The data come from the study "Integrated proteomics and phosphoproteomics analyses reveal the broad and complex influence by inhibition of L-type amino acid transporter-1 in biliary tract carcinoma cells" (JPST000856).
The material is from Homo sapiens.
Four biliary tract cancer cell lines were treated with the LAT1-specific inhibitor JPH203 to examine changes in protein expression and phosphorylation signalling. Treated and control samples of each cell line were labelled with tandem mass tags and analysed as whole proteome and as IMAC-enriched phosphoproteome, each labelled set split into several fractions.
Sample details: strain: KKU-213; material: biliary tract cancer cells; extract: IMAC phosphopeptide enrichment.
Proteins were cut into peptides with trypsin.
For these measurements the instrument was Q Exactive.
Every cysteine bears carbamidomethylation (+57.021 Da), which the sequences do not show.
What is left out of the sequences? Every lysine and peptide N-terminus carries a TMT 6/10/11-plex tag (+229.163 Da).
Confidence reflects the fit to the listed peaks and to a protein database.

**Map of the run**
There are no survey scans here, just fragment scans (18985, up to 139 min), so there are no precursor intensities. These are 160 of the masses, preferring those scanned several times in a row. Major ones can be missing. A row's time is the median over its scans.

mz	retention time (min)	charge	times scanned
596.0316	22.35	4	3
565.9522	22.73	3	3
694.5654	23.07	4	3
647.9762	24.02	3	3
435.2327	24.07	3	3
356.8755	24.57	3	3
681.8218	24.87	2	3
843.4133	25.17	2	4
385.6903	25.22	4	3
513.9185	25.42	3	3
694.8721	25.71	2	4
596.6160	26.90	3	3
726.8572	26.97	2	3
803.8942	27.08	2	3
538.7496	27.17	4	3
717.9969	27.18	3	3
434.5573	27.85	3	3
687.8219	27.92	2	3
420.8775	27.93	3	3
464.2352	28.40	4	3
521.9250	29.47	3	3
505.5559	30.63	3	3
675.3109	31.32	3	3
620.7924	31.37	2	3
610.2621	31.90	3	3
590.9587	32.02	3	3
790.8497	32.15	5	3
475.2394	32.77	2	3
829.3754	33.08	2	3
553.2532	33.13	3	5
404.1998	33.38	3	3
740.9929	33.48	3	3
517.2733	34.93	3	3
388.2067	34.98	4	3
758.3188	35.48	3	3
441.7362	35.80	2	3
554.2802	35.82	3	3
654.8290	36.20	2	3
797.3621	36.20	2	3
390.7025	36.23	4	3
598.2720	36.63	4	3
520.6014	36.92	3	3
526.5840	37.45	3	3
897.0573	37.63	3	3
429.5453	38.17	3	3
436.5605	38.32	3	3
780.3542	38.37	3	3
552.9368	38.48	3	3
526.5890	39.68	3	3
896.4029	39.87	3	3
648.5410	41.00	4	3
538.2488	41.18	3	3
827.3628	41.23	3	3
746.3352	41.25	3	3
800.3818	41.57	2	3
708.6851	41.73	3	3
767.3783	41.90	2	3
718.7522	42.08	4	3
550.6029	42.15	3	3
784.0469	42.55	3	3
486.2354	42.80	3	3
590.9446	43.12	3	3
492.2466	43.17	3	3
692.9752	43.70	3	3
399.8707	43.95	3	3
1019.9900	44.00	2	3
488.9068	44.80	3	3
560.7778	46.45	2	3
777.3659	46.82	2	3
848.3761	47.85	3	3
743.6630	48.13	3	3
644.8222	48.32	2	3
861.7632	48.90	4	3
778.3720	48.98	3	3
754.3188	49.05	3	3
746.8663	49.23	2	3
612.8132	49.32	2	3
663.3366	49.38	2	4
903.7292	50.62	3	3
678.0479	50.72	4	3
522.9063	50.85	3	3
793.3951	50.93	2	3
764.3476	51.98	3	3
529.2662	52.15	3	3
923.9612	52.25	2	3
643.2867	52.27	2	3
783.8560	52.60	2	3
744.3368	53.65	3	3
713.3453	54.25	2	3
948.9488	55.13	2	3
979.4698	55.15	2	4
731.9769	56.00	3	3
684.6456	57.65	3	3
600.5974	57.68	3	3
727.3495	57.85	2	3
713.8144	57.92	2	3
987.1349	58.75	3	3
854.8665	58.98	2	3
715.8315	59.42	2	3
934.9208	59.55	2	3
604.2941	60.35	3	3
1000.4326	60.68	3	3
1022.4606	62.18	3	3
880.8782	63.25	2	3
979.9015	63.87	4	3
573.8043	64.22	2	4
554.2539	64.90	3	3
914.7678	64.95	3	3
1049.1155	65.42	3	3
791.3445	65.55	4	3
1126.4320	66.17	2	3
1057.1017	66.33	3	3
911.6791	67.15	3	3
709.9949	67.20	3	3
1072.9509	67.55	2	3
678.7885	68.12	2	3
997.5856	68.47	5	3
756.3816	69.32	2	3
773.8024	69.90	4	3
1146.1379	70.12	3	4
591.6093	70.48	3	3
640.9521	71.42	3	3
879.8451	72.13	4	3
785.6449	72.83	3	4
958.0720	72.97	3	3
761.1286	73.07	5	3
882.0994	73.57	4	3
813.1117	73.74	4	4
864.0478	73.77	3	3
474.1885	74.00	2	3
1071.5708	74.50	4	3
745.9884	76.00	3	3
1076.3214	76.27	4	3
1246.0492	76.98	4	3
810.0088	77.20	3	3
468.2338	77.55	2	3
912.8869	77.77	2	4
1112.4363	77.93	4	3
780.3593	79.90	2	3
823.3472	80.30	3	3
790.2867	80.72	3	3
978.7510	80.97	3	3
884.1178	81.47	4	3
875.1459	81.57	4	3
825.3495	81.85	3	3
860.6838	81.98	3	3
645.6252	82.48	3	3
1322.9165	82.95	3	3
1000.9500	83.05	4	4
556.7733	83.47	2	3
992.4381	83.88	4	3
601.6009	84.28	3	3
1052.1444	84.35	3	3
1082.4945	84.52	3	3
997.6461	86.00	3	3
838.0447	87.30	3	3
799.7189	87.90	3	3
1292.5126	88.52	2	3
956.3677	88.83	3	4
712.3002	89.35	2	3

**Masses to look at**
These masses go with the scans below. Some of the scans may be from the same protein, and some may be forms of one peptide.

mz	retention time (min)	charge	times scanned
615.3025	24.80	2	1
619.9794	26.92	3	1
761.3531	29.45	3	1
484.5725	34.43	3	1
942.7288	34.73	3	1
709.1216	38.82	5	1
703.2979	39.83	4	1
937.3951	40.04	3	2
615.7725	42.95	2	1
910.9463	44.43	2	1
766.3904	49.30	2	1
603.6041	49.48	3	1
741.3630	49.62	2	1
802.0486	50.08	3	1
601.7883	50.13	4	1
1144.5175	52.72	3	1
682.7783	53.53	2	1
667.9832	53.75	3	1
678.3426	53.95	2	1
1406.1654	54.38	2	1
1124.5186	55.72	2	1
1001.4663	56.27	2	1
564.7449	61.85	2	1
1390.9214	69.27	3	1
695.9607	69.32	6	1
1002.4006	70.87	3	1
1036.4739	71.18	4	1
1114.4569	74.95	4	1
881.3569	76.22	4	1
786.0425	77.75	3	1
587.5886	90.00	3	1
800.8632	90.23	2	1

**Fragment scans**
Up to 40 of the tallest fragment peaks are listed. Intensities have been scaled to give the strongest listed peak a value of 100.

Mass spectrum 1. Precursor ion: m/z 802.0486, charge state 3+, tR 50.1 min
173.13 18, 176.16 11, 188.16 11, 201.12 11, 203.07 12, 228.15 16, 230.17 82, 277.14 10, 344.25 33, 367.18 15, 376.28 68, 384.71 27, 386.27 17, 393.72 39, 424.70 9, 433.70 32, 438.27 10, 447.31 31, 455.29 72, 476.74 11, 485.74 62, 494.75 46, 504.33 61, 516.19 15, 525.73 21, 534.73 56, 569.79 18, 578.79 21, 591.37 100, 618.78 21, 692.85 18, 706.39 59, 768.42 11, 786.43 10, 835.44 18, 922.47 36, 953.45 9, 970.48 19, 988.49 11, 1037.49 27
Rank 1: RS[+79.9663]PTDSDVSLDSEDSGAK
Conf.: 98%
Other possibilities: none in contention
Source protein: Isoform 2 of Synaptopodin (SYNPO, Q8N3V7-2)
Assignments: 376.28 (y1 +K); 447.31 (y2 +A); 504.33 (y3 +G); 591.37 (y4 +S); 706.39 (y5 +D); 835.44 (y6 +E); 922.47 (y7 +S); 1037.49 (y8 +D); 386.27 (b1 +R); 277.14 (b2++ +S[+79.9663]); 433.70 (b5++ +PTD); 534.73 (b7++ +SD); 455.29 (b2-H3PO4); 228.15 (b2-H3PO4++); 367.18 (b4-H2O++); 768.42 (b5-H3PO4); 384.71 (b5-H3PO4++); 424.70 (b5-H2O++); 970.48 (b7-H3PO4); 485.74 (b7-H3PO4++); 525.73 (b7-H2O++); 578.79 (b9-H3PO4++); 618.78 (b9-H2O++); 692.85 (b11-H3PO4++); 173.13 (internal SL-CO); 201.12 (internal SL); 203.07 (internal DS); 516.19 (internal PTDSD); 230.17 (cleaved tag)

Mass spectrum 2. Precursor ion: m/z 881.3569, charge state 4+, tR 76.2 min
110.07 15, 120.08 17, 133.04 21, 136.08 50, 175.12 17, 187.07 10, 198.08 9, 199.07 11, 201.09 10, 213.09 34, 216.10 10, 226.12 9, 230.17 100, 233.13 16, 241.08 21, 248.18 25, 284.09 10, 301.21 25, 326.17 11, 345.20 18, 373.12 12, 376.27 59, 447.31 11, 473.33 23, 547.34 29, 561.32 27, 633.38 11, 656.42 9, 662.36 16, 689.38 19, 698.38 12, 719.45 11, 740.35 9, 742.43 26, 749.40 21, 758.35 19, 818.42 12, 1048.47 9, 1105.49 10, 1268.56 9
Rank 1: APYQEN[+0.9840]DGY[+79.9663]CPDLELSDSEAES[+79.9663]DGNK
Conf.: 70%
Other possibilities: APYQENDGY[+79.9663]CPDLELS[+79.9663]DSEAESDGNK as its M+1 isotope (confidence 5%); APYQENDGYCPDLELS[+79.9663]DS[+79.9663]EAESDGNK as its M+1 isotope (confidence 5%); APYQENDGY[+79.9663]CPDLELSDS[+79.9663]EAESDGNK as its M+1 isotope (confidence 5%)
Source protein: Protein Jade-3 (JADE3, Q92613)
Assignments for the leading candidate: 376.27 (y1 +K); 547.34 (y3 +GN); 662.36 (y4 +D); 301.21 (b1 +A); 561.32 (b3 +PY); 689.38 (b4 +Q); 818.42 (b5 +E); 1048.47 (b7 +N[+0.9840]D); 1105.49 (b8 +G); 326.17 (internal PDL); 373.12 (internal CPD); 133.04 (immonium C(cam)); 136.08 (immonium Y); 230.17 (cleaved tag)

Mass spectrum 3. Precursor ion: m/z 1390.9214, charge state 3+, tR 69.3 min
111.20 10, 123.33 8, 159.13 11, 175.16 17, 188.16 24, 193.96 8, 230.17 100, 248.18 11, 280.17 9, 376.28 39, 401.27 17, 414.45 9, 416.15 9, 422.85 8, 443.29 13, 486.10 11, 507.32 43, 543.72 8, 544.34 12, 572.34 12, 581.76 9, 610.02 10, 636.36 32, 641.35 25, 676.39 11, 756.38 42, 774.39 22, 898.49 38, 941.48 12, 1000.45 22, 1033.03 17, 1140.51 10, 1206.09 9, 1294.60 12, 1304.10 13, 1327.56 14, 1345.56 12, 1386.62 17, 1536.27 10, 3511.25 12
Rank 1: GRESDEDT[+79.9663]EDAS[+79.9663]ET[+79.9663]DLAKHDEEDYVEMK
Conf.: 45%
Other possibilities: GRES[+79.9663]DEDTEDAS[+79.9663]ET[+79.9663]DLAKHDEEDYVEMK (confidence 30%)
Source protein: Sin3 histone deacetylase corepressor complex component SDS3 (SUDS3, Q9H7L9), if the peptide is right
Assignments for the leading candidate: 376.28 (y1 +K); 507.32 (y2 +M); 636.36 (y3 +E); 898.49 (y5 +YV); 1386.62 (y9); 1033.03 (y13++); 443.29 (b2 +GR); 572.34 (b3 +E); 774.39 (b5 +SD); 641.35 (b4-H2O); 756.38 (b5-H2O); 1000.45 (b7-H2O); 1345.56 (b10-H3PO4); 544.34 (a3); 230.17 (cleaved tag)

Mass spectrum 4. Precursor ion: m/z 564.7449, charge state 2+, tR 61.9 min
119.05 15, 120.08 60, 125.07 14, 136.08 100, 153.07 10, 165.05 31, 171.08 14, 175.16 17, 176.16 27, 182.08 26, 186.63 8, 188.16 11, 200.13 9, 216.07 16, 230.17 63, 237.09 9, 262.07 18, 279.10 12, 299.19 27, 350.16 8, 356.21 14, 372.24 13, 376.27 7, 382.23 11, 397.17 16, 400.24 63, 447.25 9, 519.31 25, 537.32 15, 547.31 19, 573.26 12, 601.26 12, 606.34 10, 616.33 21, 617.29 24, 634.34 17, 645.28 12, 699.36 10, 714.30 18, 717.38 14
Rank 1: S[+79.9663]TFSTNY
Conf.: 85%
Other possibilities: ST[+79.9663]FSTNY (confidence 15%)
Source protein: Keratin, type I cytoskeletal 18 (KRT18, P05783) (or a close relative)
Assignments for the leading candidate: 182.08 (y1 +Y); 397.17 (b1 +S[+79.9663]); 645.28 (b3 +TF); 279.10 (y2-NH3); 400.24 (b2-H3PO4); 547.31 (b3-H3PO4); 634.34 (b4-H3PO4); 714.30 (b4-H2O); 617.29 (a3); 120.08 (immonium F); 136.08 (immonium Y); 230.17 (cleaved tag)

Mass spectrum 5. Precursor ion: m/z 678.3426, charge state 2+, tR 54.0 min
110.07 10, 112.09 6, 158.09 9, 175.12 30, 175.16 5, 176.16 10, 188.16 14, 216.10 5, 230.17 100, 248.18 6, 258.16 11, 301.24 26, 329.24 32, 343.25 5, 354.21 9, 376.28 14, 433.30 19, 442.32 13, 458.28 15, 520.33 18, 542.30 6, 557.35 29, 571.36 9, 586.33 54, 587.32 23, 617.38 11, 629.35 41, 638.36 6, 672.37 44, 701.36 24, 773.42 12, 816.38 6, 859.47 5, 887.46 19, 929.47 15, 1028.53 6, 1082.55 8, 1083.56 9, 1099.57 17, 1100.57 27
Rank 1: VIDDTNIT[+79.9663]R
Conf.: 99%
Other possibilities: none in contention
Source protein: Keratin, type I cytoskeletal 18 (KRT18, P05783) (or a close relative)
Assignments: 175.12 (y1 +R); 329.24 (b1 +V); 442.32 (b2 +I); 557.35 (b3 +D); 672.37 (b4 +D); 773.42 (b5 +T); 887.46 (b6 +N); 158.09 (y1-NH3); 258.16 (y2-H3PO4); 586.33 (y5-H3PO4); 701.36 (y6-H3PO4); 816.38 (y7-H3PO4); 929.47 (y8-H3PO4); 301.24 (a1); 859.47 (a6); 629.35 (p-H3PO4++); 216.10 (internal TN); 112.09 (immonium R-NH3); 230.17 (cleaved tag)

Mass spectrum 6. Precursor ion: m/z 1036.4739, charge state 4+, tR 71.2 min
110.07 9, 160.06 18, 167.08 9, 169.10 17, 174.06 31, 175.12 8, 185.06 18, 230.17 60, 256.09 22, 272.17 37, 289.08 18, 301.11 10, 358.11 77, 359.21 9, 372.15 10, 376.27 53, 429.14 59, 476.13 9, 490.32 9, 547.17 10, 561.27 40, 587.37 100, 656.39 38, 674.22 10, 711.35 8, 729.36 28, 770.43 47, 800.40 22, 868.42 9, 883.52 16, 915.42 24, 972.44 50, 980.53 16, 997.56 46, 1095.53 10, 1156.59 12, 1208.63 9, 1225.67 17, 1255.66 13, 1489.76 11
Rank 1: DSEPAADGPAASEDPSATESDLPNPHVGEVSVLSSGS[+79.9663]PR as its M+2 isotope
Conf.: 60%
Other possibilities: DSEPAADGPAASEDPSATESDLPNPHVGEVSVLS[+79.9663]SGSPR as its M+2 isotope (confidence 10%); DSEPAADGPAASEDPSATESDLPNPHVGEVSVLSS[+79.9663]GSPR as its M+2 isotope (confidence 10%); DSEPAADGPAASEDPSATESDLPNPHVGEVS[+79.9663]VLSSGSPR as its M+2 isotope (confidence 5%)
Source protein: Histone-lysine N-methyltransferase 2D (KMT2D, O14686)
Assignments for the leading candidate: 175.12 (y1 +R); 272.17 (y2 +P); 561.27 (b3 +DSE); 729.36 (b5 +PA); 800.40 (b6 +A); 915.42 (b7 +D); 972.44 (b8 +G); 1156.59 (y12-H3PO4); 1255.66 (y13-H3PO4); 1489.76 (y15-H3PO4); 711.35 (b5-H2O); 110.07 (immonium H); 230.17 (cleaved tag)

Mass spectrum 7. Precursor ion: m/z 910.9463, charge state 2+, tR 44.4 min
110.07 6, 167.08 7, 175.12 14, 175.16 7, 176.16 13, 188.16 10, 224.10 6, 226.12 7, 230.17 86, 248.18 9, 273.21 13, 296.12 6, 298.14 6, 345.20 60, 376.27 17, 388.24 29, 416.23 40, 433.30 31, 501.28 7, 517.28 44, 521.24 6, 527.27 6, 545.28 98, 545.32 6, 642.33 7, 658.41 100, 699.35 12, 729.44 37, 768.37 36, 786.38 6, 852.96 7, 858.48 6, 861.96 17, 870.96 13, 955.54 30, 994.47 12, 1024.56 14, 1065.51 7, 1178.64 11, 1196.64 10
Rank 1: not identified

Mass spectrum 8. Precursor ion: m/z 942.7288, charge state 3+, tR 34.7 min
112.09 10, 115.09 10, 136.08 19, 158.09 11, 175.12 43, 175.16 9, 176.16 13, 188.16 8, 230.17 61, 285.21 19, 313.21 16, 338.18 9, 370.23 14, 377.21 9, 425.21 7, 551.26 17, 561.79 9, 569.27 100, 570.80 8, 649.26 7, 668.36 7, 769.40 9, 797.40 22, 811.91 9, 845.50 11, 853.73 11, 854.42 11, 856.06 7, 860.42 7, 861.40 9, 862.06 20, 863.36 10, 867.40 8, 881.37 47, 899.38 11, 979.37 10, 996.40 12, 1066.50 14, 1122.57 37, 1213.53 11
Rank 1: M[+15.9949]GPS[+79.9663]GGEGM[+15.9949]EPERRDSQDGSSYR
Conf.: 45%
Other possibilities: M[+15.9949]GPSGGEGM[+15.9949]EPERRDS[+79.9663]QDGSSYR (confidence 35%); M[+15.9949]GPSGGEGM[+15.9949]EPERRDSQDGS[+79.9663]SYR (confidence 5%)
Source protein: LIM and SH3 domain protein 1 (LASP1, Q14847)
Assignments for the leading candidate: 175.12 (y1 +R); 338.18 (y2 +Y); 425.21 (y3 +S); 569.27 (y5 +GS); 899.38 (y8 +SQD); 377.21 (b1 +M[+15.9949]); 158.09 (y1-NH3); 551.26 (y5-H2O); 881.37 (y8-H2O); 996.40 (y9-H2O); 370.23 (b2-CH4SO); 285.21 (internal RR-CO); 313.21 (internal RR); 112.09 (immonium R-NH3); 136.08 (immonium Y); 230.17 (cleaved tag)

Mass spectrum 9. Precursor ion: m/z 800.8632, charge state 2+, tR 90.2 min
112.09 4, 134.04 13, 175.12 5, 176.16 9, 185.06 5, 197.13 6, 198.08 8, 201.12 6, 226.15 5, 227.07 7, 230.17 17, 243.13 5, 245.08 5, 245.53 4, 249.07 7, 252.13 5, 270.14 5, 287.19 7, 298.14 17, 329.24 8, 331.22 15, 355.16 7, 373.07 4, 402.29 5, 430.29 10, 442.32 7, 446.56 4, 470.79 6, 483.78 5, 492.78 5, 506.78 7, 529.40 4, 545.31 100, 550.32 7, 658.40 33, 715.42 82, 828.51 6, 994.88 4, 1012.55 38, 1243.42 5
Rank 1: TVDLGIS[+79.9663]DLEDD
Conf.: 99%
Other possibilities: none in contention
Source protein: ATP-dependent RNA helicase DDX55 (DDX55, Q8NHQ9)
Assignments: 134.04 (y1 +D); 249.07 (y2 +D); 331.22 (b1 +T); 430.29 (b2 +V); 545.31 (b3 +D); 658.40 (b4 +L); 715.42 (b5 +G); 828.51 (b6 +I); 1012.55 (b8-H3PO4); 402.29 (a2); 227.07 (internal ED-H2O); 243.13 (internal LE); 245.08 (internal ED); 230.17 (cleaved tag)

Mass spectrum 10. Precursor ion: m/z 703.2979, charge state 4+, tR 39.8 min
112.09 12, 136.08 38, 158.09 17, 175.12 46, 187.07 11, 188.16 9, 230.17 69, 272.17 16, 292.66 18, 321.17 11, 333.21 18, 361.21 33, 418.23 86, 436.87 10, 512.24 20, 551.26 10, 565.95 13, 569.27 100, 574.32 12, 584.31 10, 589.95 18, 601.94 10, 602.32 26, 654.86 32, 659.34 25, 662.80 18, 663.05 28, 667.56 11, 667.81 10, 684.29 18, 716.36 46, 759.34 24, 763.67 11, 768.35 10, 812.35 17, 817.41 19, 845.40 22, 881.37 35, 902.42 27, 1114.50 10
Rank 1: MGPSGGEGM[+15.9949]EPERRDS[+79.9663]QDGSSYR
Conf.: 98%
Other possibilities: none in contention
Source protein: LIM and SH3 domain protein 1 (LASP1, Q14847)
Assignments: 175.12 (y1 +R); 569.27 (y5); 684.29 (y6 +D); 812.35 (y7 +Q); 361.21 (b1 +M); 418.23 (b2 +G); 602.32 (b4 +PS); 659.34 (b5 +G); 716.36 (b6 +G); 845.40 (b7 +E); 902.42 (b8 +G); 158.09 (y1-NH3); 551.26 (y5-H2O); 584.31 (b4-H2O); 1114.50 (b10-CH4SO); 333.21 (a1); 574.32 (a4); 817.41 (a7); 187.07 (internal GE); 112.09 (immonium R-NH3); 136.08 (immonium Y); 230.17 (cleaved tag)

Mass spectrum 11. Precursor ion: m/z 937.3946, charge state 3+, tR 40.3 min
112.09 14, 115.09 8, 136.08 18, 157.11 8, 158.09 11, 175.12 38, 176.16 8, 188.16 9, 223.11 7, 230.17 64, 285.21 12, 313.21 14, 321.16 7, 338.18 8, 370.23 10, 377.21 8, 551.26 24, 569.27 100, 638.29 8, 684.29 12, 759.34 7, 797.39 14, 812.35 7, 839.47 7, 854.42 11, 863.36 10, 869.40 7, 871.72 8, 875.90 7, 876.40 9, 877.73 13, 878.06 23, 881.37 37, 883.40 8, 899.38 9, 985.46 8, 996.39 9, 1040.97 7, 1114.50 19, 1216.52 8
The same neutral mass as scan 10, in a different charge state. A modification may sit on another residue here, which would move the fragments between the two sites. Shared peaks include scan 10's y1, y5, y6 and y7.
Rank 1: M[+15.9949]GPS[+79.9663]GGEGMEPERRDSQDGSSYR
Conf.: 85%
Other possibilities: none in contention
Source protein: LIM and SH3 domain protein 1 (LASP1, Q14847)
Assignments: 175.12 (y1 +R); 338.18 (y2 +Y); 569.27 (y5 +GSS); 684.29 (y6 +D); 812.35 (y7 +Q); 899.38 (y8 +S); 377.21 (b1 +M[+15.9949]); 157.11 (y1-H2O); 158.09 (y1-NH3); 321.16 (y2-NH3); 551.26 (y5-H2O); 881.37 (y8-H2O); 996.39 (y9-H2O); 370.23 (b2-CH4SO); 285.21 (internal RR-CO); 313.21 (internal RR); 112.09 (immonium R-NH3); 136.08 (immonium Y); 230.17 (cleaved tag)

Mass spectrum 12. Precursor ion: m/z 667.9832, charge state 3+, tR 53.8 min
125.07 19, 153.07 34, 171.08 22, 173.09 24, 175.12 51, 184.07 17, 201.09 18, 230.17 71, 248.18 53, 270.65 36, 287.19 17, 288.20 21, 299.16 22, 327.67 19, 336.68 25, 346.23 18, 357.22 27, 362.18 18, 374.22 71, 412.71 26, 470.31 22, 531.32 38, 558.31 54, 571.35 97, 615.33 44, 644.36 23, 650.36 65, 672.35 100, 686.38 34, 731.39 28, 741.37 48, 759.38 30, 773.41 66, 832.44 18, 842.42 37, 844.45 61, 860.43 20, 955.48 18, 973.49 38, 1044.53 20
Rank 1: GSPSGGSTAEASDTLS[+79.9663]IR
Conf.: 98%
Other possibilities: none in contention
Source protein: Isoform 2 of NHS-like protein 3 (NHSL3, Q9P206-2) (or a close relative)
Assignments: 175.12 (y1 +R); 288.20 (y2 +I); 287.19 (b1 +G); 374.22 (b2 +S); 558.31 (b4 +PS); 615.33 (b5 +G); 672.35 (b6 +G); 759.38 (b7 +S); 860.43 (b8 +T); 357.22 (y3-H3PO4); 470.31 (y4-H3PO4); 571.35 (y5-H3PO4); 686.38 (y6-H3PO4); 773.41 (y7-H3PO4); 844.45 (y8-H3PO4); 973.49 (y9-H3PO4); 1044.53 (y10-H3PO4); 741.37 (b7-H2O); 842.42 (b8-H2O); 346.23 (a2); 644.36 (a6); 731.39 (a7); 832.44 (a8); 173.09 (internal TA); 201.09 (internal AE); 230.17 (cleaved tag)

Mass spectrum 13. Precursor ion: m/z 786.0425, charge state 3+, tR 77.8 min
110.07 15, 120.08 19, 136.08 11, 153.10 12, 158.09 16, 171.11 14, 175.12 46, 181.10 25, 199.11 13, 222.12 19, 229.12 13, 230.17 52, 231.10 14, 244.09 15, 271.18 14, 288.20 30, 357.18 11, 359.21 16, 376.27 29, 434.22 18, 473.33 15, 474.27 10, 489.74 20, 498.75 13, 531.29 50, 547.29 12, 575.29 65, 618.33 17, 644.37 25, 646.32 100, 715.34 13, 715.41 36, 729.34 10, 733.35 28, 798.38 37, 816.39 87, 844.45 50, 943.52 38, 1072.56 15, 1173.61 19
Rank 1: ESEAST[+79.9663]PTATEVEALGGELR
Conf.: 90%
Other possibilities: ESEASTPT[+79.9663]ATEVEALGGELR (confidence 5%)
Source protein: FERM domain-containing protein 5 (FRMD5, Q7Z6J6)
Assignments for the leading candidate: 175.12 (y1 +R); 288.20 (y2 +L); 474.27 (y4 +GE); 531.29 (y5 +G); 644.37 (y6 +L); 715.41 (y7 +A); 844.45 (y8 +E); 943.52 (y9 +V); 1072.56 (y10 +E); 1173.61 (y11 +T); 359.21 (b1 +E); 575.29 (b3 +SE); 646.32 (b4 +A); 733.35 (b5 +S); 158.09 (y1-NH3); 271.18 (y2-NH3); 715.34 (b5-H2O); 816.39 (b6-H3PO4); 547.29 (a3); 618.33 (a4); 171.11 (internal LG); 181.10 (internal PT-H2O); 199.11 (internal PT); 229.12 (internal EV); 231.10 (internal TE); 244.09 (internal GGE); 357.18 (internal LGGE); 230.17 (cleaved tag)

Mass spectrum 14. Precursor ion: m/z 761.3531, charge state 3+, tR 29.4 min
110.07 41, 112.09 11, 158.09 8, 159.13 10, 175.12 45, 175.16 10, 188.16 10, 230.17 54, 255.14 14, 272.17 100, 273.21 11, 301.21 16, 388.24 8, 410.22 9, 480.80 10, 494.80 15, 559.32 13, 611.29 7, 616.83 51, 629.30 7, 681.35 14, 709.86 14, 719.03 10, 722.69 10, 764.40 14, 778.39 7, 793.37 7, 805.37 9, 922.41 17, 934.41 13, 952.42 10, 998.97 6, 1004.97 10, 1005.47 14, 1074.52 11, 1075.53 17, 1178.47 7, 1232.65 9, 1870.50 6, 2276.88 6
Rank 1: ASKNEEDEGHSNSS[+79.9663]PR
Conf.: 80%
Other possibilities: ASKNEEDEGHS[+79.9663]NSSPR (confidence 10%); ASKNEEDEGHSNS[+79.9663]SPR (confidence 5%)
Source protein: Heterogeneous nuclear ribonucleoprotein D0 (HNRNPD, Q14103)
Assignments for the leading candidate: 175.12 (y1 +R); 272.17 (y2 +P); 301.21 (b1 +A); 388.24 (b2 +S); 494.80 (b5++ +KNE); 559.32 (b6++ +E); 1232.65 (b7 +D); 616.83 (b7++); 681.35 (b8++ +E); 709.86 (b9++ +G); 778.39 (b10++ +H); 158.09 (y1-NH3); 255.14 (y2-NH3); 629.30 (y6-H3PO4); 952.42 (y9-H3PO4); 273.21 (a1); 110.07 (immonium H); 112.09 (immonium R-NH3); 230.17 (cleaved tag)

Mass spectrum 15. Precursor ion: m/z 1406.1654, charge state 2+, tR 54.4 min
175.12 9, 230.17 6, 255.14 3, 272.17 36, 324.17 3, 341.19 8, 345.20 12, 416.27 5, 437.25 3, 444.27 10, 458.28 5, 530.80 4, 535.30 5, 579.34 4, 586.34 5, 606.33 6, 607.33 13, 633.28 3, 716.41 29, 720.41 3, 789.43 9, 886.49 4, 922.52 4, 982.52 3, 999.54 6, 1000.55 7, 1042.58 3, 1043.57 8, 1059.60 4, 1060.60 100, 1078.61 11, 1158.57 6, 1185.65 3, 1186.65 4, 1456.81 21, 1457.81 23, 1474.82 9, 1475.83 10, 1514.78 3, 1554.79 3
Rank 1: DS[+79.9663]PAHEVTGSGGAYMRFDVPRPR
Conf.: 35%
Other possibilities: DSPAHEVTGS[+79.9663]GGAYMRFDVPRPR (confidence 15%); DSPAHEVT[+79.9663]GSGGAYMRFDVPRPR (confidence 10%)
Source protein: Equilibrative nucleoside transporter 4 (SLC29A4, Q7RTT9), if the peptide is right
Assignments for the leading candidate: 175.12 (y1 +R); 272.17 (y2 +P); 886.49 (y7); 1042.58 (y8 +R); 345.20 (b1 +D); 255.14 (y2-NH3); 230.17 (cleaved tag)

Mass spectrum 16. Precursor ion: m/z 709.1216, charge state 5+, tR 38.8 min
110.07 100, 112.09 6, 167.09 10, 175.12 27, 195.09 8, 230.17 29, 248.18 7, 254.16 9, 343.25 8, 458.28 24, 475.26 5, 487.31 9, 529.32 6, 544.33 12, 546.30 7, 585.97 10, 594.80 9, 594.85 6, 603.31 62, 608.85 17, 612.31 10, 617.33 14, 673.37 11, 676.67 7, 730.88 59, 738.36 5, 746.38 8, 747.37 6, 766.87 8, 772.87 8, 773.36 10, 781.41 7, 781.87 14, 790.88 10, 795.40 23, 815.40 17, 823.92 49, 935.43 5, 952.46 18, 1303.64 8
Rank 1: IDASKNEEDEGHSNSS[+79.9663]PRHS[+79.9663]EAATAQR
Conf.: 60%
Other possibilities: IDASKNEEDEGHS[+79.9663]NSSPRHS[+79.9663]EAATAQR (confidence 25%); IDASKNEEDEGHSNS[+79.9663]SPRHS[+79.9663]EAATAQR (confidence 5%)
Source protein: Heterogeneous nuclear ribonucleoprotein D0 (HNRNPD, Q14103)
Assignments for the leading candidate: 175.12 (y1 +R); 475.26 (y4 +TAQ); 546.30 (y5 +A); 617.33 (y6 +A); 746.38 (y7 +E); 343.25 (b1 +I); 458.28 (b2 +D); 529.32 (b3 +A); 487.31 (b5++ +SK); 544.33 (b6++ +N); 608.85 (b7++ +E); 673.37 (b8++ +E); 730.88 (b9++ +D); 795.40 (b10++ +E); 823.92 (b11++ +G); 815.40 (y8-H3PO4); 952.46 (y9-H3PO4); 603.31 (y11-H3PO4++); 167.09 (internal GH-CO); 195.09 (internal GH); 254.16 (internal PR); 110.07 (immonium H); 112.09 (immonium R-NH3); 230.17 (cleaved tag)

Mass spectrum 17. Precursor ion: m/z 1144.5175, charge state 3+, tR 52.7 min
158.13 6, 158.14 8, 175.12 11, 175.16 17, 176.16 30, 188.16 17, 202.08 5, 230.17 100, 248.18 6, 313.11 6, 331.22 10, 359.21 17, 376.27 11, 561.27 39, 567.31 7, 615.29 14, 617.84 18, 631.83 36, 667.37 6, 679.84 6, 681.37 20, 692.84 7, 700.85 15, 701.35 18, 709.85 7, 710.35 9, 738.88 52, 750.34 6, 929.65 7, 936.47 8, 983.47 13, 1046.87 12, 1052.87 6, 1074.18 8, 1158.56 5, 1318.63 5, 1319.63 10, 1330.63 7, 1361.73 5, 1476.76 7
Rank 1: ESDTKNEVNGTSEDIKS[+79.9663]EGDTQS[+79.9663]N
Conf.: 15%
Other possibilities: ESDTKNEVNGTS[+79.9663]EDIKSEGDTQS[+79.9663]N (confidence 15%); ESDTKNEVNGT[+79.9663]SEDIKSEGDTQS[+79.9663]N (confidence 10%); ESDTKNEVNGTSEDIKSEGDT[+79.9663]QS[+79.9663]N (confidence 10%)
Source protein: Luc7-like protein 3 (LUC7L3, O95232), if the peptide is right
Assignments for the leading candidate: 359.21 (b1 +E); 561.27 (b3 +SD); 567.31 (b6++ +TKN); 631.83 (b7++ +E); 1361.73 (b8 +V); 681.37 (b8++); 202.08 (y2-H3PO4); 331.22 (a1); 230.17 (cleaved tag)

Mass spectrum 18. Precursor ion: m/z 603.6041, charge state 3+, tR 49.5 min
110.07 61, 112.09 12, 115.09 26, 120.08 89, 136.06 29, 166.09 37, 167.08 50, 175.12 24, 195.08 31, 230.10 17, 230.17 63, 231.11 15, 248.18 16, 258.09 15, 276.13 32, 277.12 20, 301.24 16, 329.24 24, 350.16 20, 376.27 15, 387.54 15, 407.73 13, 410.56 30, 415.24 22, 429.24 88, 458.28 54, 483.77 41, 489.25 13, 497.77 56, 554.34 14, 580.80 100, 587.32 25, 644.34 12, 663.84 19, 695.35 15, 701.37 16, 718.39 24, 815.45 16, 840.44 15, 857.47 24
Rank 1: VEEGGRHPS[+79.9663]PCQF
Conf.: 99%
Other possibilities: none in contention
Source protein: Histone-lysine N-methyltransferase 2D (KMT2D, O14686)
Assignments: 166.09 (y1 +F); 329.24 (b1 +V); 458.28 (b2 +E); 587.32 (b3 +E); 644.34 (b4 +G); 701.37 (b5 +G); 857.47 (b6 +R); 429.24 (b6++); 497.77 (b7++ +H); 276.13 (y2-H2O); 277.12 (y2-NH3); 840.44 (b6-NH3); 489.25 (b7-NH3++); 580.80 (b9-H3PO4++); 301.24 (a1); 230.10 (internal PC-CO); 258.09 (internal PC); 110.07 (immonium H); 112.09 (immonium R-NH3); 120.08 (immonium F); 230.17 (cleaved tag)

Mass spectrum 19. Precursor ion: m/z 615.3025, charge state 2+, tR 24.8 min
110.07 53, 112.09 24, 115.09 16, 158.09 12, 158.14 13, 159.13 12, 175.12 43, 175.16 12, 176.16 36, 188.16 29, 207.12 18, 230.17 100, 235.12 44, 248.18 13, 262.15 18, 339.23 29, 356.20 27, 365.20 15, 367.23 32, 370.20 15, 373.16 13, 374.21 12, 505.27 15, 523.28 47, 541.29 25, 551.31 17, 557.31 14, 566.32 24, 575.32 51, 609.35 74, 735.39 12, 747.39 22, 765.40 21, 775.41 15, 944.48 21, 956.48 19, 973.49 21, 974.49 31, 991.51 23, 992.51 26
Rank 1: HSS[+79.9663]PHISR
Conf.: 90%
Other possibilities: HS[+79.9663]SPHISR (confidence 5%)
Source protein: Cyclin-T2 (CCNT2, O60583)
Assignments for the leading candidate: 175.12 (y1 +R); 262.15 (y2 +S); 609.35 (y5 +PHI); 367.23 (b1 +H); 158.09 (y1-NH3); 765.40 (y7-H3PO4); 523.28 (b3-H3PO4); 339.23 (a1); 566.32 (p-H3PO4++); 110.07 (immonium H); 112.09 (immonium R-NH3); 230.17 (cleaved tag)

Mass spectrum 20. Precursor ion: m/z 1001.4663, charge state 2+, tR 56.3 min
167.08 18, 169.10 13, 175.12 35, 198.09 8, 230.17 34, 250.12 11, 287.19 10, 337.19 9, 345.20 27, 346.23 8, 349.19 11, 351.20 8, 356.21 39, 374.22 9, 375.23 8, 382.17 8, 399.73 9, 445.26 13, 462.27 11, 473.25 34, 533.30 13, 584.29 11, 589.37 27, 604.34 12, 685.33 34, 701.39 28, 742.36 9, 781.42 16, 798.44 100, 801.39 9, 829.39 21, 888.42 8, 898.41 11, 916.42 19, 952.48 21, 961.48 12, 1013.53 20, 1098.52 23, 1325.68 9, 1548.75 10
Rank 1: GS[+79.9663]PSGGSTAEASDTLSIR
Conf.: 80%
Other possibilities: none in contention
Source protein: Isoform 2 of NHS-like protein 3 (NHSL3, Q9P206-2) (or a close relative), if the peptide is right
Assignments: 175.12 (y1 +R); 375.23 (y3 +SI); 589.37 (y5 +TL); 1548.75 (y16); 287.19 (b1 +G); 356.21 (b2-H3PO4); 952.48 (p-H3PO4++); 230.17 (cleaved tag)

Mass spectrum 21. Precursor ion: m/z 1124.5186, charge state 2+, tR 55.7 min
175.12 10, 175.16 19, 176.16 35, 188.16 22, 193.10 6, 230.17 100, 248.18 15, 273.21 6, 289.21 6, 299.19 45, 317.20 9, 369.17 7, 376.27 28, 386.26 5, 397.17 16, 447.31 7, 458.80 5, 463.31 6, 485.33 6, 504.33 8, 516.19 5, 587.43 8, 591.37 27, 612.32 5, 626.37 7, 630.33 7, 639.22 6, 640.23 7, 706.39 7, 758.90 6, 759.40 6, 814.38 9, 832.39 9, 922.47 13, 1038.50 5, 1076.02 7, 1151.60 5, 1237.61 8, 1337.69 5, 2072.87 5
Compared with scan 1, this peptide measures about 156.10 Da lighter. The peaks in common include scan 1's y1, y2, y3, y4, y5 and y7.
Rank 1: S[+79.9663]PTDSDVSLDSEDSGAK
Conf.: 85%
Other possibilities: SPTDS[+79.9663]DVSLDSEDSGAK (confidence 10%)
Source protein: Isoform 2 of Synaptopodin (SYNPO, Q8N3V7-2)
Assignments for the leading candidate: 376.27 (y1 +K); 447.31 (y2 +A); 504.33 (y3 +G); 591.37 (y4 +S); 706.39 (y5 +D); 922.47 (y7 +SE); 1237.61 (y10 +SLD); 397.17 (b1 +S[+79.9663]); 612.32 (b4-H3PO4); 814.38 (b6-H3PO4); 369.17 (a1); 516.19 (internal PTDSD); 230.17 (cleaved tag)

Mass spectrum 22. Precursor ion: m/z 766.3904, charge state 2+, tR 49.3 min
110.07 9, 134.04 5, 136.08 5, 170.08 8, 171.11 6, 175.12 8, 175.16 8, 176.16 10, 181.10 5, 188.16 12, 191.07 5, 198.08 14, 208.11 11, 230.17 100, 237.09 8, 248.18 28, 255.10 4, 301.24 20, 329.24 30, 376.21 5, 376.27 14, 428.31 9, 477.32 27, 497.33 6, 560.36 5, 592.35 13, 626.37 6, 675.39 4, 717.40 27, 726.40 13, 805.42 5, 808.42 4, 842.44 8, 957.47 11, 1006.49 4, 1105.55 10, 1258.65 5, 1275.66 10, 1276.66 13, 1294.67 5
Rank 1: VVSET[+79.9663]N[+0.9840]DTK
Conf.: 75%
Other possibilities: none in contention
Source protein: Keratin, type I cytoskeletal 18 (KRT18, P05783) (or a close relative), if the peptide is right
Assignments: 376.27 (y1 +K); 477.32 (y2 +T); 592.35 (y3 +D); 329.24 (b1 +V); 428.31 (b2 +V); 1006.49 (y7-H3PO4); 1105.55 (y8-H3PO4); 497.33 (b3-H2O); 626.37 (b4-H2O); 842.44 (b6-H3PO4); 957.47 (b7-H3PO4); 301.24 (a1); 717.40 (p-H3PO4++); 230.17 (cleaved tag)

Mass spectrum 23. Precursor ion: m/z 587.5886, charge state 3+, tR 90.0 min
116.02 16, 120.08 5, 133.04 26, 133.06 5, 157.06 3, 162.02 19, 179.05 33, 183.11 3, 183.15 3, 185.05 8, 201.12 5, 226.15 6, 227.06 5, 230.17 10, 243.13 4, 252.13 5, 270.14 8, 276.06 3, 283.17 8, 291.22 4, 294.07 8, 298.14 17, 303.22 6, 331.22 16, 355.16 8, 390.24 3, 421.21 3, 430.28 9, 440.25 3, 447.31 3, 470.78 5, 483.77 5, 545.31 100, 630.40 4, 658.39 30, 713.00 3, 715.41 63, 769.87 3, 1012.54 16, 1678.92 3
Compared with scan 9, the neutral mass is about 160.03 Da heavier. Shared peaks include that scan's b1, b2, b3, b4 and b5. Shifted by that mass: that scan's y1 to 294.07 (y2 here).
Rank 1: TVDLGIS[+79.9663]DLEDDC
Conf.: 99%
Other possibilities: none in contention
Source protein: ATP-dependent RNA helicase DDX55 (DDX55, Q8NHQ9)
Assignments: 179.05 (y1 +C); 294.07 (y2 +D); 331.22 (b1 +T); 430.28 (b2 +V); 545.31 (b3 +D); 658.39 (b4 +L); 715.41 (b5 +G); 276.06 (y2-H2O); 1012.54 (b8-H3PO4); 303.22 (a1); 630.40 (a4); 243.13 (internal LE); 133.04 (immonium C(cam)); 230.17 (cleaved tag)

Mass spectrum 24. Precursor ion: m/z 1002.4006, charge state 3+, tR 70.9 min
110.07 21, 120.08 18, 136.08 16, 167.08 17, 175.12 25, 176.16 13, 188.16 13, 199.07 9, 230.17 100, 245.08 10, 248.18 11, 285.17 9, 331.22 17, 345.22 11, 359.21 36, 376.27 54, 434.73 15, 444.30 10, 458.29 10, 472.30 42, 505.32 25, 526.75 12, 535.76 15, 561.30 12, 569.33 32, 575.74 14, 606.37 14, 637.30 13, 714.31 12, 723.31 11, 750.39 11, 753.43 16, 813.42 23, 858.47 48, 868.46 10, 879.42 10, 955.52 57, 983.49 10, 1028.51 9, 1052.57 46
Rank 1: NRS[+79.9663]PSDSDMEDY[+79.9663]S[+79.9663]PPPSLSEVAR
Conf.: 75%
Other possibilities: NRS[+79.9663]PSDS[+79.9663]DMEDYS[+79.9663]PPPSLSEVAR (confidence 15%)
Source protein: Nipped-B-like protein (NIPBL, Q6KC79)
Assignments for the leading candidate: 175.12 (y1 +R); 345.22 (y3 +VA); 561.30 (y5 +SE); 858.47 (y8 +PSL); 955.52 (y9 +P); 1052.57 (y10 +P); 569.33 (b3-H3PO4); 285.17 (b3-H3PO4++); 434.73 (b6-H3PO4++); 535.76 (b8-H3PO4++); 575.74 (b8-H2O++); 723.31 (b11-H3PO4++); 136.08 (immonium Y); 230.17 (cleaved tag)

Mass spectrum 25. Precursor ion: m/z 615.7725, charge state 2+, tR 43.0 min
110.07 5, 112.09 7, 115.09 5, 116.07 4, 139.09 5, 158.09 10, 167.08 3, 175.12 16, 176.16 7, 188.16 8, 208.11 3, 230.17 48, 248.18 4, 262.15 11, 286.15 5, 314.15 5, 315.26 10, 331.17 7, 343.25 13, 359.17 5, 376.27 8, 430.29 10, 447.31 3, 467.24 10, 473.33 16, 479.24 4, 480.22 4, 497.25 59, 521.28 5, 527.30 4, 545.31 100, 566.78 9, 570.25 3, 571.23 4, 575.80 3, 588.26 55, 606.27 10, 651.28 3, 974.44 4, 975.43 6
Rank 1: LSDPCS[+79.9663]SR
Conf.: 90%
Other possibilities: LSDPCSS[+79.9663]R (confidence 10%)
Source protein: NK-tumor recognition protein (NKTR, P30414)
Assignments for the leading candidate: 175.12 (y1 +R); 262.15 (y2 +S); 343.25 (b1 +L); 430.29 (b2 +S); 545.31 (b3 +D); 158.09 (y1-NH3); 331.17 (y3-H3PO4); 588.26 (y5-H3PO4); 527.30 (b3-H2O); 315.26 (a1); 566.78 (p-H3PO4++); 112.09 (immonium R-NH3); 230.17 (cleaved tag)

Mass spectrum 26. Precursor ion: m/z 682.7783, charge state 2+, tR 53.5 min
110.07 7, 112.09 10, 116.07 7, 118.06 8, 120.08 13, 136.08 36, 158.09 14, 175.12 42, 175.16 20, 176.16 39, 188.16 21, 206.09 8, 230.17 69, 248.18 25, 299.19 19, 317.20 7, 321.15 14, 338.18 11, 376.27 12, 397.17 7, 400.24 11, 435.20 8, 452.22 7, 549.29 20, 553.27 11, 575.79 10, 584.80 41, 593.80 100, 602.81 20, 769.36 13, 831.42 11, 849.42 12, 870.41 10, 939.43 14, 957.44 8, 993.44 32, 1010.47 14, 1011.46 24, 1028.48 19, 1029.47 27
Rank 1: S[+79.9663]TFS[+79.9663]TNYR
Conf.: 90%
Other possibilities: S[+79.9663]TFST[+79.9663]NYR (confidence 5%)
Source protein: Keratin, type I cytoskeletal 18 (KRT18, P05783) (or a close relative)
Assignments for the leading candidate: 175.12 (y1 +R); 338.18 (y2 +Y); 452.22 (y3 +N); 553.27 (y4 +T); 397.17 (b1 +S[+79.9663]); 158.09 (y1-NH3); 321.15 (y2-NH3); 435.20 (y3-NH3); 769.36 (y6-H3PO4); 870.41 (y7-H3PO4); 400.24 (b2-H3PO4); 112.09 (immonium R-NH3); 120.08 (immonium F); 136.08 (immonium Y); 230.17 (cleaved tag)

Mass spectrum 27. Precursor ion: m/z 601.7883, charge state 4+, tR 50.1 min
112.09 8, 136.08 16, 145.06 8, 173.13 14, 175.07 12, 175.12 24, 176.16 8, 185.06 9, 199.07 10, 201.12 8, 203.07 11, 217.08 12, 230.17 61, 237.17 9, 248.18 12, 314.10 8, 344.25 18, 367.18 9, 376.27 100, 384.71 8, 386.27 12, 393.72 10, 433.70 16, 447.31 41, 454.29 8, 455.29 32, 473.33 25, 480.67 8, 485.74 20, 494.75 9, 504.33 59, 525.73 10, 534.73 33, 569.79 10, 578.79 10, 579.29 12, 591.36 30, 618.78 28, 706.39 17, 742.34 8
Same neutral mass as scan 1, at another charge and at about the same time. Shared peaks include that scan's b1, b5++, b7++, y1, y2, y3, y4 and y5.
Rank 1: RS[+79.9663]PTDSDVSLDSEDSGAK
Conf.: 90%
Other possibilities: none in contention
Source protein: Isoform 2 of Synaptopodin (SYNPO, Q8N3V7-2)
Assignments: 376.27 (y1 +K); 447.31 (y2 +A); 504.33 (y3 +G); 591.36 (y4 +S); 706.39 (y5 +D); 386.27 (b1 +R); 433.70 (b5++); 534.73 (b7++ +SD); 455.29 (b2-H3PO4); 367.18 (b4-H2O++); 384.71 (b5-H3PO4++); 485.74 (b7-H3PO4++); 525.73 (b7-H2O++); 578.79 (b9-H3PO4++); 618.78 (b9-H2O++); 145.06 (internal SG); 173.13 (internal SL-CO); 175.07 (internal DS-CO); 185.06 (internal DS-H2O); 199.07 (internal TD-H2O); 201.12 (internal SL); 203.07 (internal DS); 217.08 (internal TD); 112.09 (immonium R-NH3); 230.17 (cleaved tag); 579.29 (b9-H3PO4++ isotope)

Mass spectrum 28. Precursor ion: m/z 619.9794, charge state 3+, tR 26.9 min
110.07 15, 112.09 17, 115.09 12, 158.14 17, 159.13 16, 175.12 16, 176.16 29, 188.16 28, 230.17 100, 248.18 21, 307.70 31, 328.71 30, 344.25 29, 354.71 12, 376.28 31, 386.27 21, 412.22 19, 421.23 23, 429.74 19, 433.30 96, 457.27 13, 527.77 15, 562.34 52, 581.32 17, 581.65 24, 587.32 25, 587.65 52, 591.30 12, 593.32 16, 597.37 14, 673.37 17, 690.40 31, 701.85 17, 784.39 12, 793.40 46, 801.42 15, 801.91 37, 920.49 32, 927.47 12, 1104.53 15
Rank 1: RNRSDT[+79.9663]EQEGK
Conf.: 90%
Other possibilities: RNRS[+79.9663]DTEQEGK (confidence 5%)
Source protein: THO complex subunit 5 (THOC5, Q13769)
Assignments for the leading candidate: 376.28 (y1 +K); 433.30 (y2 +G); 562.34 (y3 +E); 690.40 (y4 +Q); 386.27 (b1 +R); 328.71 (b3++ +NR); 429.74 (b5++ +SD); 673.37 (y4-NH3); 1104.53 (y8-H3PO4); 421.23 (b5-NH3++); 587.32 (p-H3PO4+++); 112.09 (immonium R-NH3); 230.17 (cleaved tag)

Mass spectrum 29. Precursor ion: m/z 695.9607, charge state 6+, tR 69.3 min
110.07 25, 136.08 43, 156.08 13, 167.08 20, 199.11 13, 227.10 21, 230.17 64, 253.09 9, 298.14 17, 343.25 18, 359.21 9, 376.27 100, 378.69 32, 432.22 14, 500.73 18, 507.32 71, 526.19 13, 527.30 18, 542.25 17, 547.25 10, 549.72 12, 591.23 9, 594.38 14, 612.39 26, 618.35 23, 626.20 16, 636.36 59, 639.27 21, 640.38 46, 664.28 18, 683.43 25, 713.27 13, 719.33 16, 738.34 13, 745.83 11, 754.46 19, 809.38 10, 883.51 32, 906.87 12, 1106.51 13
Rank 1: GRES[+79.9663]DEDT[+79.9663]EDASETDLAKHDEEDY[+79.9663]VEMK
Conf.: 40%
Other possibilities: GRES[+79.9663]DEDT[+79.9663]EDAS[+79.9663]ETDLAKHDEEDYVEMK (confidence 25%); GRES[+79.9663]DEDT[+79.9663]EDASET[+79.9663]DLAKHDEEDYVEMK (confidence 20%)
Source protein: Sin3 histone deacetylase corepressor complex component SDS3 (SUDS3, Q9H7L9)
Assignments for the leading candidate: 376.27 (y1 +K); 507.32 (y2 +M); 636.36 (y3 +E); 547.25 (y6++ +DY[+79.9663]V); 549.72 (b7++); 618.35 (y3-H2O); 359.21 (y4-H2O++); 378.69 (b5-H3PO4++); 500.73 (b7-H3PO4++); 591.23 (b8-H3PO4++); 713.27 (b10-H3PO4++); 253.09 (internal HD); 110.07 (immonium H); 136.08 (immonium Y); 230.17 (cleaved tag)

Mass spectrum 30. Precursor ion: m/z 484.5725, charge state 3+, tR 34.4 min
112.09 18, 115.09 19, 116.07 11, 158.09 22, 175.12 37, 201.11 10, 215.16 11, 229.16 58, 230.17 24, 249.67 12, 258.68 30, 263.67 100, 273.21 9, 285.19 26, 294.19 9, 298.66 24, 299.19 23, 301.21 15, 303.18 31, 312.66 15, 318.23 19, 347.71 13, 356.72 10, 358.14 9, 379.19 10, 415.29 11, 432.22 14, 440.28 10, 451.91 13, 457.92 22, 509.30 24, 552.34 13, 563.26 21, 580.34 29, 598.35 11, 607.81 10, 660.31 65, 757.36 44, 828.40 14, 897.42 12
Rank 1: ARS[+79.9663]APPMEGAR
Conf.: 99%
Other possibilities: none in contention
Source protein: Prostate tumor-overexpressed gene 1 protein (PTOV1, Q86YD1)
Assignments: 175.12 (y1 +R); 303.18 (y3 +GA); 432.22 (y4 +E); 563.26 (y5 +M); 660.31 (y6 +P); 757.36 (y7 +P); 379.19 (y7++); 828.40 (y8 +A); 301.21 (b1 +A); 229.16 (b2++ +R); 312.66 (b3++ +S[+79.9663]); 158.09 (y1-NH3); 897.42 (y9-H3PO4); 440.28 (b2-NH3); 263.67 (b3-H3PO4++); 299.19 (b4-H3PO4++); 347.71 (b5-H3PO4++); 273.21 (a1); 451.91 (p-H3PO4+++); 358.14 (internal PME); 112.09 (immonium R-NH3); 230.17 (cleaved tag)

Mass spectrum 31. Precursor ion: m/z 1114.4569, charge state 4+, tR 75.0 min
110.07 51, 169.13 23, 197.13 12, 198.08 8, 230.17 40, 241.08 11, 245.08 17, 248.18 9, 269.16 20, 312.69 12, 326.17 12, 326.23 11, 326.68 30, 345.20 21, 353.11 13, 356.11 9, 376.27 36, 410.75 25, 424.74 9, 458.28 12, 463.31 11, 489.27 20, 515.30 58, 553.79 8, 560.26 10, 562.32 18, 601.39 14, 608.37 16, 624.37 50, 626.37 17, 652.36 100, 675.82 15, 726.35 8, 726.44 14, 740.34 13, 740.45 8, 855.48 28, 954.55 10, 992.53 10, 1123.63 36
Rank 1: DLGHPVEEEDELES[+79.9663]GDQEDEDDES[+79.9663]EDPGKDLDHI
Conf.: 90%
Other possibilities: none in contention
Source protein: General vesicular transport factor p115 (USO1, O60763)
Assignments: 269.16 (y2 +HI); 1123.63 (y8); 562.32 (y8++); 345.20 (b1 +D); 458.28 (b2 +L); 515.30 (b3 +G); 652.36 (b4 +H); 326.68 (b4++); 424.74 (b6++ +PV); 489.27 (b7++ +E); 553.79 (b8++ +E); 675.82 (b10++ +ED); 740.34 (b11++ +E); 624.37 (a4); 169.13 (internal PV-CO); 197.13 (internal PV); 245.08 (internal ED); 326.17 (internal PVE); 740.45 (internal PGKDL); 855.48 (internal PGKDLD); 110.07 (immonium H); 230.17 (cleaved tag)

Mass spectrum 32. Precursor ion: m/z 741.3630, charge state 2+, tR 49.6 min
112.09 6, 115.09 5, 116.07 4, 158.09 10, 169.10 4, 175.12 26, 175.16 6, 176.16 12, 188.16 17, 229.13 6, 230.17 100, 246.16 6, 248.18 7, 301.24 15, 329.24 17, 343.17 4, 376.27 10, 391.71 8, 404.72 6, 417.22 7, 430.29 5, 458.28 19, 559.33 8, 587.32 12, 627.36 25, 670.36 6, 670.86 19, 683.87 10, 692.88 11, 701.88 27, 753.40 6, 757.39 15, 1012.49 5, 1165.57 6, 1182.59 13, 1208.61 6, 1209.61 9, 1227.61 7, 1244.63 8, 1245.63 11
Rank 1: VEETS[+79.9663]PLGNAR
Conf.: 80%
Other possibilities: VEET[+79.9663]SPLGNAR (confidence 15%)
Source protein: NK-tumor recognition protein (NKTR, P30414)
Assignments for the leading candidate: 175.12 (y1 +R); 246.16 (y2 +A); 417.22 (y4 +GN); 627.36 (y6 +PL); 329.24 (b1 +V); 458.28 (b2 +E); 587.32 (b3 +E); 158.09 (y1-NH3); 229.13 (y2-NH3); 343.17 (y3-NH3); 670.36 (b4-H2O); 757.39 (b5-H3PO4); 301.24 (a1); 430.29 (a2); 559.33 (a3); 112.09 (immonium R-NH3); 230.17 (cleaved tag)

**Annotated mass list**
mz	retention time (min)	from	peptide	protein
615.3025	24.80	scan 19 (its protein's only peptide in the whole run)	HSS[+79.9663]PHISR (site uncertain)	CCNT2 (rests on one peptide)
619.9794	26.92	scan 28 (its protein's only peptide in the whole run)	RNRSDT[+79.9663]EQEGK (site uncertain)	THOC5 (rests on one peptide)
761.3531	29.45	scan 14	ASKNEEDEGHSNSS[+79.9663]PR (site uncertain)	HNRNPD
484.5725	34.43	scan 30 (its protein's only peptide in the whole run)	ARS[+79.9663]APPMEGAR	PTOV1 (rests on one peptide)
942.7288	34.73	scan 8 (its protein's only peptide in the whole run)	M[+15.9949]GPS[+79.9663]GGEGM[+15.9949]EPERRDSQDGSSYR (site uncertain)	LASP1 (rests on one peptide)
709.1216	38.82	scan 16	IDASKNEEDEGHSNSS[+79.9663]PRHS[+79.9663]EAATAQR (site uncertain)	HNRNPD
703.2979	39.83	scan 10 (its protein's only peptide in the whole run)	MGPSGGEGM[+15.9949]EPERRDS[+79.9663]QDGSSYR	LASP1 (rests on one peptide)
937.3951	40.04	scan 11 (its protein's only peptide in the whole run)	M[+15.9949]GPS[+79.9663]GGEGMEPERRDSQDGSSYR	LASP1 (rests on one peptide)
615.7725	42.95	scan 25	LSDPCS[+79.9663]SR (site uncertain)	NKTR
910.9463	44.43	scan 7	unknown	-
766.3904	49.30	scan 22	VVSET[+79.9663]N[+0.9840]DTK (uncertain)	KRT18 (or a close relative), if the peptide is right
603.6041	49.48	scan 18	VEEGGRHPS[+79.9663]PCQF	KMT2D
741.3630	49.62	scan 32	VEETS[+79.9663]PLGNAR (site uncertain)	NKTR
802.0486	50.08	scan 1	RS[+79.9663]PTDSDVSLDSEDSGAK	SYNPO
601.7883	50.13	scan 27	RS[+79.9663]PTDSDVSLDSEDSGAK	SYNPO
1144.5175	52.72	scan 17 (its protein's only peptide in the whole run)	ESDTKNEVNGTSEDIKS[+79.9663]EGDTQS[+79.9663]N (only a guess)	LUC7L3, if the peptide is right (rests on one peptide)
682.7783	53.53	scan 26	S[+79.9663]TFS[+79.9663]TNYR (site uncertain)	KRT18 (or a close relative)
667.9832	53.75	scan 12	GSPSGGSTAEASDTLS[+79.9663]IR	NHSL3 (or a close relative)
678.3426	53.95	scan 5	VIDDTNIT[+79.9663]R	KRT18 (or a close relative)
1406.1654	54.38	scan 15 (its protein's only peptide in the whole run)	DS[+79.9663]PAHEVTGSGGAYMRFDVPRPR (only a guess)	SLC29A4, if the peptide is right (rests on one peptide)
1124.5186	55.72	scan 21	S[+79.9663]PTDSDVSLDSEDSGAK (site uncertain)	SYNPO
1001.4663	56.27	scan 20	GS[+79.9663]PSGGSTAEASDTLSIR (uncertain)	NHSL3 (or a close relative), if the peptide is right
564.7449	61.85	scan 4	S[+79.9663]TFSTNY (site uncertain)	KRT18 (or a close relative)
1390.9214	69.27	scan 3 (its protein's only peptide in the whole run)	GRESDEDT[+79.9663]EDAS[+79.9663]ET[+79.9663]DLAKHDEEDYVEMK (only a guess)	SUDS3, if the peptide is right (rests on one peptide)
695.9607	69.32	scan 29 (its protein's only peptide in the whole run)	GRES[+79.9663]DEDT[+79.9663]EDASETDLAKHDEEDY[+79.9663]VEMK (site uncertain)	SUDS3 (rests on one peptide)
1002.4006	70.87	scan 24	NRS[+79.9663]PSDSDMEDY[+79.9663]S[+79.9663]PPPSLSEVAR (site uncertain)	NIPBL
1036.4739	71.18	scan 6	DSEPAADGPAASEDPSATESDLPNPHVGEVSVLSSGS[+79.9663]PR as its M+2 isotope (site uncertain)	KMT2D
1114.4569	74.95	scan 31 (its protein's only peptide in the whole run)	DLGHPVEEEDELES[+79.9663]GDQEDEDDES[+79.9663]EDPGKDLDHI	USO1 (rests on one peptide)
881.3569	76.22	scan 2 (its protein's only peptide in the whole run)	APYQEN[+0.9840]DGY[+79.9663]CPDLELSDSEAES[+79.9663]DGNK (modification uncertain)	JADE3 (rests on one peptide)
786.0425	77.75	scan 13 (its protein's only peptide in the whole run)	ESEAST[+79.9663]PTATEVEALGGELR (site uncertain)	FRMD5 (rests on one peptide)
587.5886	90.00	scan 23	TVDLGIS[+79.9663]DLEDDC	DDX55
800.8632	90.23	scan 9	TVDLGIS[+79.9663]DLEDD	DDX55

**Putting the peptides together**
- Scans 1, 21 and 27: 2 peptides of Isoform 2 of Synaptopodin (SYNPO, Q8N3V7-2). These scans cover residues 853-870 of its 903 residues.
- Scans 4, 5 and 26: 3 peptides of Keratin, type I cytoskeletal 18 (KRT18, P05783). These scans cover residues 7-14 and 188-196 of its 430 residues. Scan 22 may belong here too.
- Scans 6 and 18: 2 peptides of Histone-lysine N-methyltransferase 2D (KMT2D, O14686). These scans cover residues 12-50 and 3122-3134 of its 5537 residues.
- Scans 9 and 23: 2 peptides of ATP-dependent RNA helicase DDX55 (DDX55, Q8NHQ9). These scans cover residues 588-600 of its 600 residues.
- Scans 14 and 16: 2 peptides of Heterogeneous nuclear ribonucleoprotein D0 (HNRNPD, Q14103). These scans cover residues 68-94 of its 355 residues.
- Scans 25 and 32: 2 peptides of NK-tumor recognition protein (NKTR, P30414). These scans cover residues 389-396 and 1142-1152 of its 1462 residues.